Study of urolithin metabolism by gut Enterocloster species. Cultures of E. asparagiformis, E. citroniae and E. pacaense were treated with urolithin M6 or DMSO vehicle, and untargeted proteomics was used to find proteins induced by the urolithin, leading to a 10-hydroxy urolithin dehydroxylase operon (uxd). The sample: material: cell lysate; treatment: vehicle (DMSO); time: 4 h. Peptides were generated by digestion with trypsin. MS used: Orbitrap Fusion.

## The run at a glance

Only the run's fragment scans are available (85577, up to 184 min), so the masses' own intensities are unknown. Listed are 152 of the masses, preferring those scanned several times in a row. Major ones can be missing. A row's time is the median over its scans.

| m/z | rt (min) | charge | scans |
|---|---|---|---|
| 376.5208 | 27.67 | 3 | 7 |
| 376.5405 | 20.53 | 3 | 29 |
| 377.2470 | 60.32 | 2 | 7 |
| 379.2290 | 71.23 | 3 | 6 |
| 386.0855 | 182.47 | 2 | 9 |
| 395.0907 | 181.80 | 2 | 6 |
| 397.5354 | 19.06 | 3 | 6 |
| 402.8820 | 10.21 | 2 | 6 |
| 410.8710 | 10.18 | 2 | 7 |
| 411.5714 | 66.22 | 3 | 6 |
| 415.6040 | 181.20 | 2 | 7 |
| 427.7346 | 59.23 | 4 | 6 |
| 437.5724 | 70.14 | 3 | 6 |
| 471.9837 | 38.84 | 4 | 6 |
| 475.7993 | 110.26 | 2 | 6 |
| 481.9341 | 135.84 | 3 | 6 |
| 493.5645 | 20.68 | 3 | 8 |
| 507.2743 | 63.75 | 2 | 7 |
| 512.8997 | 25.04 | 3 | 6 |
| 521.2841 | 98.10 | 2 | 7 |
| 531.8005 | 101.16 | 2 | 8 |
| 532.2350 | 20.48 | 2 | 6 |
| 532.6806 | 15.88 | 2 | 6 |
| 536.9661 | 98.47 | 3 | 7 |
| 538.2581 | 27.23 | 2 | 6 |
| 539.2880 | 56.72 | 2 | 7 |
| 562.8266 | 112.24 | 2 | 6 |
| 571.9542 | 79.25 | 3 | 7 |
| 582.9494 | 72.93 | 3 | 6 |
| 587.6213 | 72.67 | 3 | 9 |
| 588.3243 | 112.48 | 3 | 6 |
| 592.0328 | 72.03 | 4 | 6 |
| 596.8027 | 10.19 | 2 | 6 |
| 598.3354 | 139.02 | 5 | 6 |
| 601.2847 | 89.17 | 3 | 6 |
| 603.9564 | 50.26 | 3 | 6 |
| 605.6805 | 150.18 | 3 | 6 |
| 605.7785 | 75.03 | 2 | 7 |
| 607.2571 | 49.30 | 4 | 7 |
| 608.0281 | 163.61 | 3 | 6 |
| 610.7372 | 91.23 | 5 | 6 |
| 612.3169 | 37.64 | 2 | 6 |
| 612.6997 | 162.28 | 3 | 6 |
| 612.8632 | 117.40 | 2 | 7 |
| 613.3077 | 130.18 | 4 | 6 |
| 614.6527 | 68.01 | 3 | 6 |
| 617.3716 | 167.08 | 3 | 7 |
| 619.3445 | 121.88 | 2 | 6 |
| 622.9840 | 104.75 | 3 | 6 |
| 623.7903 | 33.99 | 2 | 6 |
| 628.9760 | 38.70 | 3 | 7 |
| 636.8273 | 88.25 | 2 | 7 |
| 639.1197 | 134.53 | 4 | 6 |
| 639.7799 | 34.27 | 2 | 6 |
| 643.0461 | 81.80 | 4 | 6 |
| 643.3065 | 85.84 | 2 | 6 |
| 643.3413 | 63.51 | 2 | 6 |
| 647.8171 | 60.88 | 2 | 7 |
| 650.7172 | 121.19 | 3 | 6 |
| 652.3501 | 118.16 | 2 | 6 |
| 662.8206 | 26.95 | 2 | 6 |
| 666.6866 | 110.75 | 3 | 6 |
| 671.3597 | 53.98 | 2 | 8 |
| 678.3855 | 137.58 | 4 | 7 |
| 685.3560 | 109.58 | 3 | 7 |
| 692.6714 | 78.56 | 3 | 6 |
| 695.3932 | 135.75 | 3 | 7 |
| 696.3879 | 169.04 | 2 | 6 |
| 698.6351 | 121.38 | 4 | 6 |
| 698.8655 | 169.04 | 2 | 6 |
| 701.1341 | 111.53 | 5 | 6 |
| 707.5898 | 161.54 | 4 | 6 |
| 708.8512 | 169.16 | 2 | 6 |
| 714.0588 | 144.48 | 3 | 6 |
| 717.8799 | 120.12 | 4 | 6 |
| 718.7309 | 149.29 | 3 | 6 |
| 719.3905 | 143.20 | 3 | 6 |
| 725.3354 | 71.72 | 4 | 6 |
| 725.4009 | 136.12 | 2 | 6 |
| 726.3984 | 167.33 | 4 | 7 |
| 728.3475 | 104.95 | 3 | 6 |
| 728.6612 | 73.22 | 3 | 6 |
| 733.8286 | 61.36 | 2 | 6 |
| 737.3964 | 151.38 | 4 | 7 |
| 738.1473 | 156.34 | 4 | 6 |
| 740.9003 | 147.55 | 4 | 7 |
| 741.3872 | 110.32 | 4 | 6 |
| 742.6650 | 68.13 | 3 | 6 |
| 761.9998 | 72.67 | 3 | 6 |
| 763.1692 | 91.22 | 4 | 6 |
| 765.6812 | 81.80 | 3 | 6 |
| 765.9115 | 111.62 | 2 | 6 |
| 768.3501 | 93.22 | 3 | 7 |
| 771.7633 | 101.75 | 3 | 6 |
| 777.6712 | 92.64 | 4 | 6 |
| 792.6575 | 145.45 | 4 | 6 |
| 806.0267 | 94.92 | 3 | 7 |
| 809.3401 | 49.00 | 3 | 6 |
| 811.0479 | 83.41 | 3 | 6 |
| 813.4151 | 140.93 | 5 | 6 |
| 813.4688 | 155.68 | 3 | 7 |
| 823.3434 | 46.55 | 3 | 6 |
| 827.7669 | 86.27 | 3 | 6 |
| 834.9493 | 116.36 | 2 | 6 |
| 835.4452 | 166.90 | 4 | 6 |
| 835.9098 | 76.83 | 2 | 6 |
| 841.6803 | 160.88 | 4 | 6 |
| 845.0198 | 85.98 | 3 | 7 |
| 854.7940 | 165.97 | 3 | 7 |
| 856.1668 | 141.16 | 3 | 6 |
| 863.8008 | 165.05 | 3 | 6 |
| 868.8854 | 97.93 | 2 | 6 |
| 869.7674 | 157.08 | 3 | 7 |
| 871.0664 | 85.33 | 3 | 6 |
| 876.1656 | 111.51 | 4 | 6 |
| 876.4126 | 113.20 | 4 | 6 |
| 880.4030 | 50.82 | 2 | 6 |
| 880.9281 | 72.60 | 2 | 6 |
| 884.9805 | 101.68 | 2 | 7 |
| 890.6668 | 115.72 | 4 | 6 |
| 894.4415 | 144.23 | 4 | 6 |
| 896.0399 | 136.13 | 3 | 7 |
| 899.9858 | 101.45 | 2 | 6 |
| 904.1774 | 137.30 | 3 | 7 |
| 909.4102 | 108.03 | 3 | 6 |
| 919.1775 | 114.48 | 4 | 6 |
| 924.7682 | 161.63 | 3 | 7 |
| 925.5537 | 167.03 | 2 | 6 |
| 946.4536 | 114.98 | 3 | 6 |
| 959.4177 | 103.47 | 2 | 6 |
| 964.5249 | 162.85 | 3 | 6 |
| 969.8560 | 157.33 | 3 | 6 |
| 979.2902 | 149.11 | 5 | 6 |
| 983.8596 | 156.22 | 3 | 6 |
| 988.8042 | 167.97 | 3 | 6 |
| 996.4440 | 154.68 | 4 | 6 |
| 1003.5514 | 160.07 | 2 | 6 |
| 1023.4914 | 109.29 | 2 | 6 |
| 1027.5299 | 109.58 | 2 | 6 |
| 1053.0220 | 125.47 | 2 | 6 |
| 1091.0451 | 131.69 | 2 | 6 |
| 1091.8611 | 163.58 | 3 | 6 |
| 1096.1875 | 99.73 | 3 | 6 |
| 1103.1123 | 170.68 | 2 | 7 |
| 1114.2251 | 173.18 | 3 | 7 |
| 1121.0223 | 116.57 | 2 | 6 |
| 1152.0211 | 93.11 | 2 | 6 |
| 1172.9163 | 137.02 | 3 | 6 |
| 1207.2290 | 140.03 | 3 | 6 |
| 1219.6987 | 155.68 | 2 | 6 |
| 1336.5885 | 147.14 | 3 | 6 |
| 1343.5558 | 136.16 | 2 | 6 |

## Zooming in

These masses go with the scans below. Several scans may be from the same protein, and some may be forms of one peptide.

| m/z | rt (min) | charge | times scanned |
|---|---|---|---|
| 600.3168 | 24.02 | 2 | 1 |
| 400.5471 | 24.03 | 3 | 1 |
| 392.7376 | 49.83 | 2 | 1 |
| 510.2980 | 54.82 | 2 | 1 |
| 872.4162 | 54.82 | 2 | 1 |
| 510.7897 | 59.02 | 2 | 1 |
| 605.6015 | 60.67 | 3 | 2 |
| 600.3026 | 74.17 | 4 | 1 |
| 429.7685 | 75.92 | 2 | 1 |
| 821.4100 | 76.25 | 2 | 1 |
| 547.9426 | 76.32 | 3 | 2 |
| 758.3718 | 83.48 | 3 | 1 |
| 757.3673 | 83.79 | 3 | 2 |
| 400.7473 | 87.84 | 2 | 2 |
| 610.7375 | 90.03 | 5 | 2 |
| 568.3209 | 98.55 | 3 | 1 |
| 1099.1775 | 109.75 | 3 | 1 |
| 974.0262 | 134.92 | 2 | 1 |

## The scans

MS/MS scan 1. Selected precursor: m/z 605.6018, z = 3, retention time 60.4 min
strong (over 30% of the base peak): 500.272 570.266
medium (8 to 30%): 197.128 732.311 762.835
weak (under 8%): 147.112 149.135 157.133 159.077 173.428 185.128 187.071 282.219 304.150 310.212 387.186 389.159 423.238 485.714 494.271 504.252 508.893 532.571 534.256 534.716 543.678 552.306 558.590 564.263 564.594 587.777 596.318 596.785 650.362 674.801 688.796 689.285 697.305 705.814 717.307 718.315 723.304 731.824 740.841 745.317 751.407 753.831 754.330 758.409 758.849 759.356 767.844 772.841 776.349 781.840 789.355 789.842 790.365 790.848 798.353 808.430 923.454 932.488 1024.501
Top hit: no reliable match

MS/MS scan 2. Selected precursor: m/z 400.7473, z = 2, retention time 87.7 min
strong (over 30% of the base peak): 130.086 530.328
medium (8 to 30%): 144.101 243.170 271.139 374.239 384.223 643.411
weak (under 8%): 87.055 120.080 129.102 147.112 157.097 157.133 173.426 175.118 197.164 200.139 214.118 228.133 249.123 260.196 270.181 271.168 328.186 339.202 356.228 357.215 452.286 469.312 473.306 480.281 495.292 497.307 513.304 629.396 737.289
Top hit: unassigned

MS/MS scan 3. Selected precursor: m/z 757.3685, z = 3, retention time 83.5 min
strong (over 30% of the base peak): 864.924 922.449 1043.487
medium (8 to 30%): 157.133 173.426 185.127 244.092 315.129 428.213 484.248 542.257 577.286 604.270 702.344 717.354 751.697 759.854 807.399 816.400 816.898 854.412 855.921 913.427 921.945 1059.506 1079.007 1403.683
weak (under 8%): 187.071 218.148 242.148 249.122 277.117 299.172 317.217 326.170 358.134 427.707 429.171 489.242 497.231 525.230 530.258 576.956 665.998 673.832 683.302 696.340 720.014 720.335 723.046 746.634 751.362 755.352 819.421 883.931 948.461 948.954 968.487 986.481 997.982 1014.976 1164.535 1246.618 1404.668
Top hit: IAGGENPLDGTSVHPESYEVAK
Confidence: firm
Protein: S1 motif domain-containing protein (ABID13_002227, A0ABV2FX41, Enterocloster citroniae)
Fragment ions: y2 at 218.148, y3 at 317.217, y8 at 922.449, y9 at 1059.506, y9 2+ at 530.258, y12 2+ at 673.832, y13 at 1403.683, y13 2+ at 702.344, y14 2+ at 759.854, y15 2+ at 816.400, y16 2+ at 864.924, y17 2+ at 921.945, y19 2+ at 1014.976, y20 2+ at 1043.487, y21 2+ at 1079.007, b2 at 185.127, b3 at 242.148, b4 at 299.172, b5 at 428.213, b6 at 542.257, y7-H2O at 807.399, y16-H2O 2+ at 855.921, y17-NH3 2+ at 913.427, b6-NH3 at 525.230, a2 at 157.133, precursor-H2O 3+ at 751.362, precursor-NH3 3+ at 751.697, internal-GE at 187.071, internal-EN at 244.092, internal-AGGE at 315.129, internal-PLD at 326.170, internal-GGEN at 358.134, y15 2+ 13C at 816.898

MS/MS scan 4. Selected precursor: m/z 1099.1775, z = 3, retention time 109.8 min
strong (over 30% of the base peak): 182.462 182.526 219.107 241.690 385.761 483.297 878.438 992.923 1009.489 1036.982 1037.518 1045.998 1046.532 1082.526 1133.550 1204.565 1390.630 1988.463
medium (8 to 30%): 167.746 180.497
Top hit: no peptide assigned

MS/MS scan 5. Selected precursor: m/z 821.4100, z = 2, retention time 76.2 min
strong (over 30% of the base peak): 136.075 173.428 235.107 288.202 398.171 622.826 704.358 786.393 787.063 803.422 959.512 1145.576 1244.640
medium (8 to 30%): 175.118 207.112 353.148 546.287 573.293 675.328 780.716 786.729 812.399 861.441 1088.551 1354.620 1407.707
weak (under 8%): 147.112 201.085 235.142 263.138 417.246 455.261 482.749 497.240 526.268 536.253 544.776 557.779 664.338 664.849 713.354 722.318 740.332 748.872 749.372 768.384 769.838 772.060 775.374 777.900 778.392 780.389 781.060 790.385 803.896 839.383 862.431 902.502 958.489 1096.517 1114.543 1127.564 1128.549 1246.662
Top hit: SFYVGEGVKEEEIR
Confidence: firm
Protein: Hsp20/alpha crystallin family protein (CLOSTASPAR_06244, C0DAE1, [Clostridium] asparagiforme)
Fragment ions: y1 at 175.118, y2 at 288.202, y3 at 417.246, y4 at 546.287, y5 at 675.328, y6 at 803.422, y7 at 902.502, y8 at 959.512, y9 at 1088.551, y9 2+ at 544.776, y10 at 1145.576, y10 2+ at 573.293, y11 at 1244.640, y11 2+ at 622.826, y12 at 1407.707, y12 2+ at 704.358, y13 2+ at 777.900, b2 at 235.107, b3 at 398.171, b4 at 497.240, b7 at 740.332, b8 at 839.383, b10 at 1096.517, b12 at 1354.620, y6-NH3 at 786.393, y10-H2O at 1127.564, y10-NH3 at 1128.549, b5-H2O at 536.253, b7-H2O at 722.318, a2 at 207.112, precursor-H2O 2+ at 812.399, internal-YV-CO at 235.142, internal-YV at 263.138, Imm-Y at 136.075

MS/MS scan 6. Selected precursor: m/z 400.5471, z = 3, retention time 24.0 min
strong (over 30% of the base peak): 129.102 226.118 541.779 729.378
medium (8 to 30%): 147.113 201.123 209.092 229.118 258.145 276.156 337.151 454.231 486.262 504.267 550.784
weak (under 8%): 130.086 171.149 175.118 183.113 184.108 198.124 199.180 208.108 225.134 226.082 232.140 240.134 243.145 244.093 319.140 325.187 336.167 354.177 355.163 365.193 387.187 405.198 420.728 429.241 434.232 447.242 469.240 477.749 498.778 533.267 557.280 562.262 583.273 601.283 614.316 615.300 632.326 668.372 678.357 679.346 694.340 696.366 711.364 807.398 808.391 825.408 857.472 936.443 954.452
Top hit: VENKPQVEEK
Confidence: firm
Protein: Hsp20/alpha crystallin family protein (CLOSTASPAR_06244, C0DAE1, [Clostridium] asparagiforme)
Fragment ions: y1 at 147.113, y2 at 276.156, y3 at 405.198, y4 at 504.267, y5 at 632.326, y6 at 729.378, y6 2+ at 365.193, y7 at 857.472, y7 2+ at 429.241, y8 2+ at 486.262, y9 2+ at 550.784, b2 at 229.118, b6 at 696.366, y1-H2O at 129.102, y1-NH3 at 130.086, y2-H2O at 258.145, y3-H2O at 387.187, y5-H2O at 614.316, y5-NH3 at 615.300, y6-H2O at 711.364, y7-NH3 2+ at 420.728, y8-NH3 2+ at 477.749, y9-H2O 2+ at 541.779, b4-NH3 at 454.231, b6-H2O at 678.357, b6-NH3 at 679.346, a2 at 201.123, a6 at 668.372, internal-PQ-CO at 198.124, internal-EN-H2O at 226.082, internal-PQ at 226.118, internal-NK at 243.145, internal-EN at 244.093, internal-PQV at 325.187, internal-ENKP at 469.240, internal-PQVEE at 583.273

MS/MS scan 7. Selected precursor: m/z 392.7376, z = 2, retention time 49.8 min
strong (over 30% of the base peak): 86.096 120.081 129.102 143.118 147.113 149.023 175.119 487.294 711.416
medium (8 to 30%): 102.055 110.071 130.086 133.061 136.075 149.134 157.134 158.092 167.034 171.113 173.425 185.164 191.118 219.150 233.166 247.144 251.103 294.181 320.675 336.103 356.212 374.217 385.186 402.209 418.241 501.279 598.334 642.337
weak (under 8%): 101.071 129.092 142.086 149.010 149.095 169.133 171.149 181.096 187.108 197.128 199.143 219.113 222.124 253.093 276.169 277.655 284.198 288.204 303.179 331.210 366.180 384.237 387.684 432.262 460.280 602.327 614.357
Top hit: not identified

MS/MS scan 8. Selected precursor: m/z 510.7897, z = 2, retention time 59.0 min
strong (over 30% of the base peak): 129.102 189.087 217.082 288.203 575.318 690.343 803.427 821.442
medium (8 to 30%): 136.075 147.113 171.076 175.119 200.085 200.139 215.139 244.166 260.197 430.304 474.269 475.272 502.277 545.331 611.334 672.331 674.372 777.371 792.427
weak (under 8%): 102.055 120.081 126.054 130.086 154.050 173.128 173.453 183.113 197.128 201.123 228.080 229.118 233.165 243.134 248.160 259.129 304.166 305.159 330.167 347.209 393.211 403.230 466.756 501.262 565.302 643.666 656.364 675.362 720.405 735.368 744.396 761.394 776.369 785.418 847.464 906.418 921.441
Top hit: AKFEN[+0.9840]GILK
Confidence: firm
Protein: Hsp20/alpha crystallin family protein (CLOSTASPAR_06244, C0DAE1, [Clostridium] asparagiforme)
Fragment ions: y1 at 147.113, y2 at 260.197, y4 at 430.304, y5 at 545.331, y6 at 674.372, y7 at 821.442, y8 2+ at 475.272, b2 at 200.139, b3 at 347.209, y1-H2O at 129.102, y1-NH3 at 130.086, y6-H2O at 656.364, y7-H2O at 803.427, y8-NH3 2+ at 466.756, b2-NH3 at 183.113, precursor-NH3 2+ at 502.277, Imm-E at 102.055, Imm-F at 120.081

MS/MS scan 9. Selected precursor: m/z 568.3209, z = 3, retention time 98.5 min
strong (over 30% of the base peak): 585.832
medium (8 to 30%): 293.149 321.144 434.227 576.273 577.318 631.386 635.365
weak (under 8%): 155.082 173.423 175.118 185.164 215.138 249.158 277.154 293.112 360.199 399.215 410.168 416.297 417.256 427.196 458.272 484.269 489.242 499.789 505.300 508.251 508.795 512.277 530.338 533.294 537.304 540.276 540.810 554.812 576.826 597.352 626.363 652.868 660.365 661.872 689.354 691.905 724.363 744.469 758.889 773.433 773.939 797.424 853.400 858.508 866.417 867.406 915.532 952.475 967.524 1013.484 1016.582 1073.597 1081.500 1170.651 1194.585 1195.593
Top hit: not identified
Some peaks fit a peptide that may have been co-isolated: GTLHLSDEVEIIGIHEDIRK (4+), giving y3 at 416.297, y5 at 660.365, b7 at 724.363, y6 at 797.424, b8 at 853.400, b9 at 952.475

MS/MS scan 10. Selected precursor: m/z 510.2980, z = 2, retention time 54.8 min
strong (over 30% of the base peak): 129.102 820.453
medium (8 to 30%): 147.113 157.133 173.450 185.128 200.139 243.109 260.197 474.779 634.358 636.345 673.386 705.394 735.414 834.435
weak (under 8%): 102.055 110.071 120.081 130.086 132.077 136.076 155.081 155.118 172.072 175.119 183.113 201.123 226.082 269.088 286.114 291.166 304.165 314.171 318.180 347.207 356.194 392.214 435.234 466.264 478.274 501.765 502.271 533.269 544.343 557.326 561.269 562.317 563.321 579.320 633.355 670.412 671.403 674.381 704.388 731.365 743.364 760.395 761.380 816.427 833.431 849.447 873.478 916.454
Against scan 8, this peptide measures about 0.98 Da lighter. Shared peaks include scan 8's b2, b3, y1 and y2. Moved by the same mass, divided by the ion's charge: scan 8's y5 to 544.343, y6 to 673.386, y7 to 820.453, y8 2+ to 474.779.
Top hit: AKFENGILK
Confidence: firm
Protein: Hsp20/alpha crystallin family protein (CLOSTASPAR_06244, C0DAE1, [Clostridium] asparagiforme)
Fragment ions: y1 at 147.113, y2 at 260.197, y5 at 544.343, y6 at 673.386, y7 at 820.453, y8 2+ at 474.779, b2 at 200.139, b3 at 347.207, b7 at 760.395, b8 at 873.478, y1-H2O at 129.102, y1-NH3 at 130.086, y8-NH3 2+ at 466.264, b2-NH3 at 183.113, b7-NH3 at 743.364, Imm-E at 102.055, Imm-F at 120.081
Probably mixed in: ALEAAGITSGK (2+), giving b2 at 185.128, y3 at 291.166, b3 at 314.171, y4 at 392.214, y6 at 562.317, y7 at 633.355, y8 at 704.388, y9 at 833.431

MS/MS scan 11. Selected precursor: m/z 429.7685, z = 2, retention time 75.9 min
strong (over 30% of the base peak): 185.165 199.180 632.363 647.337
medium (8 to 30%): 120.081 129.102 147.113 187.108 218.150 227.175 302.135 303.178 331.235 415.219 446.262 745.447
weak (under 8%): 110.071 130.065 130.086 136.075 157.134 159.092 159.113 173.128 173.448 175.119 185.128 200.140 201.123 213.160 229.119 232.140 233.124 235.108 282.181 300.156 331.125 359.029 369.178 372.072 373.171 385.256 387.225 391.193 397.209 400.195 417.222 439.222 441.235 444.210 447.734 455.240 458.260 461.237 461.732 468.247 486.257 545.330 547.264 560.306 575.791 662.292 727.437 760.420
Top hit: IISVDLAK
Confidence: firm
Protein: S1 motif domain-containing protein (ABID13_002227, A0ABV2FX41, Enterocloster citroniae)
Fragment ions: y1 at 147.113, y2 at 218.150, y3 at 331.235, y4 at 446.262, y5 at 545.330, y6 at 632.363, y7 at 745.447, b2 at 227.175, y1-H2O at 129.102, y1-NH3 at 130.086, y2-H2O at 200.140, y2-NH3 at 201.123, y7-H2O at 727.437, a2 at 199.180, internal-LA-CO at 157.134, internal-SV-CO at 159.113, internal-LA at 185.128, internal-SV at 187.108, internal-DL at 229.119, internal-DLA at 300.156, internal-SVD at 302.135, internal-ISVD at 415.219

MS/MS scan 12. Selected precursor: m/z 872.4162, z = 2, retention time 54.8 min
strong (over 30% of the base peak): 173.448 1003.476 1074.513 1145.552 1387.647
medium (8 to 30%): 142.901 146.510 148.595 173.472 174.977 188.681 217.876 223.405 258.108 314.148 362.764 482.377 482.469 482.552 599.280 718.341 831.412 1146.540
Top hit: AADVNQAAGDLSGGNQQK
Confidence: good
Protein: Sugar ABC transporter ATP-binding protein (WMQ36_08030, A0ABV1D747, Enterocloster hominis)
Fragment ions: y7 at 718.341, y10 at 1003.476, y11 at 1074.513, y12 at 1145.552, y14 at 1387.647, b3 at 258.108, b6 at 599.280

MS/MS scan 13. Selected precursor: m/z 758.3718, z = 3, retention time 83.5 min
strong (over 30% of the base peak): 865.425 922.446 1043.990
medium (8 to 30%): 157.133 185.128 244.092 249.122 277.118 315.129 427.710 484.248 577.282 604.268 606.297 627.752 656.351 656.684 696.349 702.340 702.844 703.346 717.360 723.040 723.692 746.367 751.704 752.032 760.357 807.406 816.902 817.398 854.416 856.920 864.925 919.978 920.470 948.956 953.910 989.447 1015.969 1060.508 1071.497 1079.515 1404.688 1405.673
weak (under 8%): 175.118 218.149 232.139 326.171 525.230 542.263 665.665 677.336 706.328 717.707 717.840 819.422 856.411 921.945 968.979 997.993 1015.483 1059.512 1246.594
Top hit: IAGGENPLDGTSVHPESYEVAK with an M+3 precursor
Confidence: good
Protein: S1 motif domain-containing protein (ABID13_002227, A0ABV2FX41, Enterocloster citroniae)
Fragment ions: y2 at 218.149, y6 at 696.349, y8 at 922.446, y9 at 1059.512, y13 2+ at 702.340, y16 2+ at 864.925, y17 2+ at 921.945, b2 at 185.128, y16-NH3 2+ at 856.411, b6-NH3 at 525.230, a2 at 157.133, internal-GGE at 244.092, internal-AGGE at 315.129, internal-PLD at 326.171, y13 2+ 13C at 702.844, y13 2+ 13C2 at 703.346, y16-NH3 2+ 13C at 856.920, y16 2+ 13C at 865.425, y9 13C at 1060.508

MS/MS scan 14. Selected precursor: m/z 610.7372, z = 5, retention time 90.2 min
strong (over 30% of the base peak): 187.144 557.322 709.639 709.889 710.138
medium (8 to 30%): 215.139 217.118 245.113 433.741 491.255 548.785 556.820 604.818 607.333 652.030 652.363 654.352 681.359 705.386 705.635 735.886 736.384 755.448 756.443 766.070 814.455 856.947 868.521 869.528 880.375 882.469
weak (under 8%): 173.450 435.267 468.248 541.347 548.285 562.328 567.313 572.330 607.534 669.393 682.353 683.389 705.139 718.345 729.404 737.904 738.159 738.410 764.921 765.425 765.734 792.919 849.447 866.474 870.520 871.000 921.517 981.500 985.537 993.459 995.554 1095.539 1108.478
Top hit: unassigned

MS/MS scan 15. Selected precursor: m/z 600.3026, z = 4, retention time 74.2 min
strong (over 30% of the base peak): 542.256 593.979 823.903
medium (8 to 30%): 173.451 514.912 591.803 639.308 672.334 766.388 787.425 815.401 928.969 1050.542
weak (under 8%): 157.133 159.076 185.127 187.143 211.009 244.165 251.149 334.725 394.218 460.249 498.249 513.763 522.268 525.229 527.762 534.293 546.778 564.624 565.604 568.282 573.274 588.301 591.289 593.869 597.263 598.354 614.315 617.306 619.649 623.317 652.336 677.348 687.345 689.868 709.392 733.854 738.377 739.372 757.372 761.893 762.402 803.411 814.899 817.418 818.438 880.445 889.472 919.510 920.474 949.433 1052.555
Against scan 3, the neutral mass is about 128.10 Da heavier. Recurring here: scan 3's b2 and b6. Moved by the same mass, divided by the ion's charge: that scan's y8 to 1050.542 (y9 here), y13 2+ to 766.388 (y14 2+ here), y14 2+ to 823.903 (y15 2+ here), y15 2+ to 880.445 (y16 2+ here), y16 2+ to 928.969 (y17 2+ here).
Top hit: IAGGENPLDGTSVHPESYEVAKK
Confidence: good
Protein: S1 motif domain-containing protein (ABID13_002227, A0ABV2FX41, Enterocloster citroniae)
Fragment ions: y9 at 1050.542, y14 2+ at 766.388, y15 2+ at 823.903, y16 2+ at 880.445, y17 2+ at 928.969, y17 3+ at 619.649, b2 at 185.127, b6 at 542.256, b7 at 639.308, y15-H2O 2+ at 814.899, b6-NH3 at 525.229, a2 at 157.133, y15-H2O 2+ 13C at 815.401

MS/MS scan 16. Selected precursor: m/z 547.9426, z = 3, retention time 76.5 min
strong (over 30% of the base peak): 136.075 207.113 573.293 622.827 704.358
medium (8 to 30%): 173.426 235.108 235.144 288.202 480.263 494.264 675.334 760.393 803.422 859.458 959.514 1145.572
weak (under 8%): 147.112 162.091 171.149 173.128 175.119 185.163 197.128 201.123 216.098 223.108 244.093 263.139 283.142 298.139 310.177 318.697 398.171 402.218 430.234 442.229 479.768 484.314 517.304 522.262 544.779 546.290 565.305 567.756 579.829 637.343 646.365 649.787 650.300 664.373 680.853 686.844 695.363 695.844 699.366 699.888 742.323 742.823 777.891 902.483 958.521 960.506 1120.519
Same neutral mass as scan 5, in a different charge state and at about the same time. Shared peaks include scan 5's y7, y8, y9 2+, y10, y10 2+, y11 2+, y12 2+ and y13 2+.
Top hit: SFYVGEGVKEEEIR
Confidence: firm
Protein: Hsp20/alpha crystallin family protein (CLOSTASPAR_06244, C0DAE1, [Clostridium] asparagiforme)
Fragment ions: y1 at 175.119, y2 at 288.202, y4 at 546.290, y5 at 675.334, y6 at 803.422, y6 2+ at 402.218, y7 at 902.483, y8 at 959.514, y8 2+ at 480.263, y9 2+ at 544.779, y10 at 1145.572, y10 2+ at 573.293, y11 2+ at 622.827, y12 2+ at 704.358, y13 2+ at 777.891, b2 at 235.108, b3 at 398.171, y12-H2O 2+ at 695.363, y12-NH3 2+ at 695.844, a2 at 207.113, internal-YV-CO at 235.144, internal-GEG at 244.093, internal-YV at 263.139, Imm-Y at 136.075

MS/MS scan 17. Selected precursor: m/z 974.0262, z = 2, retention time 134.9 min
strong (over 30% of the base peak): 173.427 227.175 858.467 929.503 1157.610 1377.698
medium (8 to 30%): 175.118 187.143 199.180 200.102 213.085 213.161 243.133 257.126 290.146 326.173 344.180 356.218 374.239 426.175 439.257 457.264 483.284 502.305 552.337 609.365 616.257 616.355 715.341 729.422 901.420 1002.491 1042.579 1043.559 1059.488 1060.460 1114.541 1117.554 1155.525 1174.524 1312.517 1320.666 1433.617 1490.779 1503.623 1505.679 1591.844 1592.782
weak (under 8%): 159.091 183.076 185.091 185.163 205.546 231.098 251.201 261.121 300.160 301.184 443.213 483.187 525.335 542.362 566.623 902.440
Top hit: LLETLGYDLAELNQGGLK
Confidence: firm
Protein: S1 motif domain-containing protein (ABID13_002227, A0ABV2FX41, Enterocloster citroniae)
Fragment ions: y4 at 374.239, y7 at 729.422, y8 at 858.467, y9 at 929.503, y10 at 1042.579, y11 at 1157.610, y12 at 1320.666, y13 at 1377.698, y14 at 1490.779, y15 at 1591.844, b2 at 227.175, b3 at 356.218, b4 at 457.264, b4-H2O at 439.257, b5-H2O at 552.337, b6-H2O at 609.365, a2 at 199.180, internal-ET-H2O at 213.085, internal-ET at 231.098, internal-LE at 243.133, internal-LET-H2O at 326.173, internal-LET at 344.180

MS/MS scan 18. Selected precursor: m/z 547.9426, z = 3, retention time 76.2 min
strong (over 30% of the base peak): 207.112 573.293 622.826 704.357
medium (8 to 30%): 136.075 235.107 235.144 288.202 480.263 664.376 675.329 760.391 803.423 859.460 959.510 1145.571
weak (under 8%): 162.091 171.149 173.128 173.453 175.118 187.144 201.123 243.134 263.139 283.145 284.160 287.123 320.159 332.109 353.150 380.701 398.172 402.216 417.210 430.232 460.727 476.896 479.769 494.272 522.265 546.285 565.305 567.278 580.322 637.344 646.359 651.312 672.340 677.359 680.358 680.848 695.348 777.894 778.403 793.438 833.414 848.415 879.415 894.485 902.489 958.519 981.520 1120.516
The same precursor as scan 16 and at about the same time. Shared peaks include that scan's y7, y8, y8 2+, y10, y10 2+, y11 2+, y12 2+ and y13 2+.
Top hit: SFYVGEGVKEEEIR
Confidence: firm
Protein: Hsp20/alpha crystallin family protein (CLOSTASPAR_06244, C0DAE1, [Clostridium] asparagiforme)
Fragment ions: y1 at 175.118, y2 at 288.202, y4 at 546.285, y5 at 675.329, y6 at 803.423, y6 2+ at 402.216, y7 at 902.489, y8 at 959.510, y8 2+ at 480.263, y10 at 1145.571, y10 2+ at 573.293, y11 2+ at 622.826, y12 2+ at 704.357, y13 2+ at 777.894, b2 at 235.107, b3 at 398.172, y12-H2O 2+ at 695.348, a2 at 207.112, internal-YV-CO at 235.144, internal-EI at 243.134, internal-YV at 263.139, internal-YVG at 320.159, Imm-Y at 136.075

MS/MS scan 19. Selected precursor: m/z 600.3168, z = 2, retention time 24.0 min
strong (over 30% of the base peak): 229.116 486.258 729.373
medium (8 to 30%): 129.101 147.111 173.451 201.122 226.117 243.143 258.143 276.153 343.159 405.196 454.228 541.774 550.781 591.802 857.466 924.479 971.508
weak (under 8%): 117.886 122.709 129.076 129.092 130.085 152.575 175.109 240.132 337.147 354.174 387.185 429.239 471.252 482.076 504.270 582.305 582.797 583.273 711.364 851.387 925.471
The same neutral mass as scan 6, at another charge and at about the same time. Recurring here: that scan's y2, y3, y4, y6, y7, y7 2+, y8 2+ and y9 2+.
Top hit: VENKPQVEEK
Confidence: firm
Protein: Hsp20/alpha crystallin family protein (CLOSTASPAR_06244, C0DAE1, [Clostridium] asparagiforme)
Fragment ions: y1 at 147.111, y2 at 276.153, y3 at 405.196, y4 at 504.270, y6 at 729.373, y7 at 857.466, y7 2+ at 429.239, y8 at 971.508, y8 2+ at 486.258, y9 2+ at 550.781, b2 at 229.116, b3 at 343.159, b4 at 471.252, b8 at 924.479, y1-H2O at 129.101, y1-NH3 at 130.085, y2-H2O at 258.143, y3-H2O at 387.185, y6-H2O at 711.364, y9-H2O 2+ at 541.774, b4-NH3 at 454.228, a2 at 201.122, precursor-NH3 2+ at 591.802, internal-PQ at 226.117, internal-NK at 243.143, internal-PQVEE at 583.273

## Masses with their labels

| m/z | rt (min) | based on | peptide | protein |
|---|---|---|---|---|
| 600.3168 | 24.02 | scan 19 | VENKPQVEEK | Hsp20/alpha crystallin family protein (C0DAE1) |
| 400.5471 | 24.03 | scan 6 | VENKPQVEEK | Hsp20/alpha crystallin family protein (C0DAE1) |
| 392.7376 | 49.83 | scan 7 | unassigned | - |
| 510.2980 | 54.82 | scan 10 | AKFENGILK | Hsp20/alpha crystallin family protein (C0DAE1) |
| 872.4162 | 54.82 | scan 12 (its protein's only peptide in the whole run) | AADVNQAAGDLSGGNQQK | Sugar ABC transporter ATP-binding protein (A0ABV1D747) (rests on one peptide) |
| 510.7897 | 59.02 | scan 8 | AKFEN[+0.9840]GILK | Hsp20/alpha crystallin family protein (C0DAE1) |
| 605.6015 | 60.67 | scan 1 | unassigned | - |
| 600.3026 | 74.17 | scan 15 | IAGGENPLDGTSVHPESYEVAKK | S1 motif domain-containing protein (A0ABV2FX41) |
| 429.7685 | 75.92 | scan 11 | IISVDLAK | S1 motif domain-containing protein (A0ABV2FX41) |
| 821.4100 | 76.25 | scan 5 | SFYVGEGVKEEEIR | Hsp20/alpha crystallin family protein (C0DAE1) |
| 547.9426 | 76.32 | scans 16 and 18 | SFYVGEGVKEEEIR | Hsp20/alpha crystallin family protein (C0DAE1) |
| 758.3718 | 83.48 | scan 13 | IAGGENPLDGTSVHPESYEVAK with an M+3 precursor | S1 motif domain-containing protein (A0ABV2FX41) |
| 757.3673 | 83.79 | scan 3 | IAGGENPLDGTSVHPESYEVAK | S1 motif domain-containing protein (A0ABV2FX41) |
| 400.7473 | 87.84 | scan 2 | unassigned | - |
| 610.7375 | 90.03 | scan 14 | unassigned | - |
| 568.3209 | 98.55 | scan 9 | unassigned | - |
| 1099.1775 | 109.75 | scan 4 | unassigned | - |
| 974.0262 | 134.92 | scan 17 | LLETLGYDLAELNQGGLK | S1 motif domain-containing protein (A0ABV2FX41) |

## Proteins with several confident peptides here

- Scans 3, 11, 13, 15 and 17: 4 peptides of S1 motif domain-containing protein (ABID13_002227, A0ABV2FX41, Enterocloster citroniae). These scans cover residues 544-584 and 697-704 of its 714 residues.
- Scans 5, 6, 8, 10, 16, 18 and 19: 3 peptides of Hsp20/alpha crystallin family protein (CLOSTASPAR_06244, C0DAE1, [Clostridium] asparagiforme). These scans cover residues 95-117 and 123-132 of its 139 residues.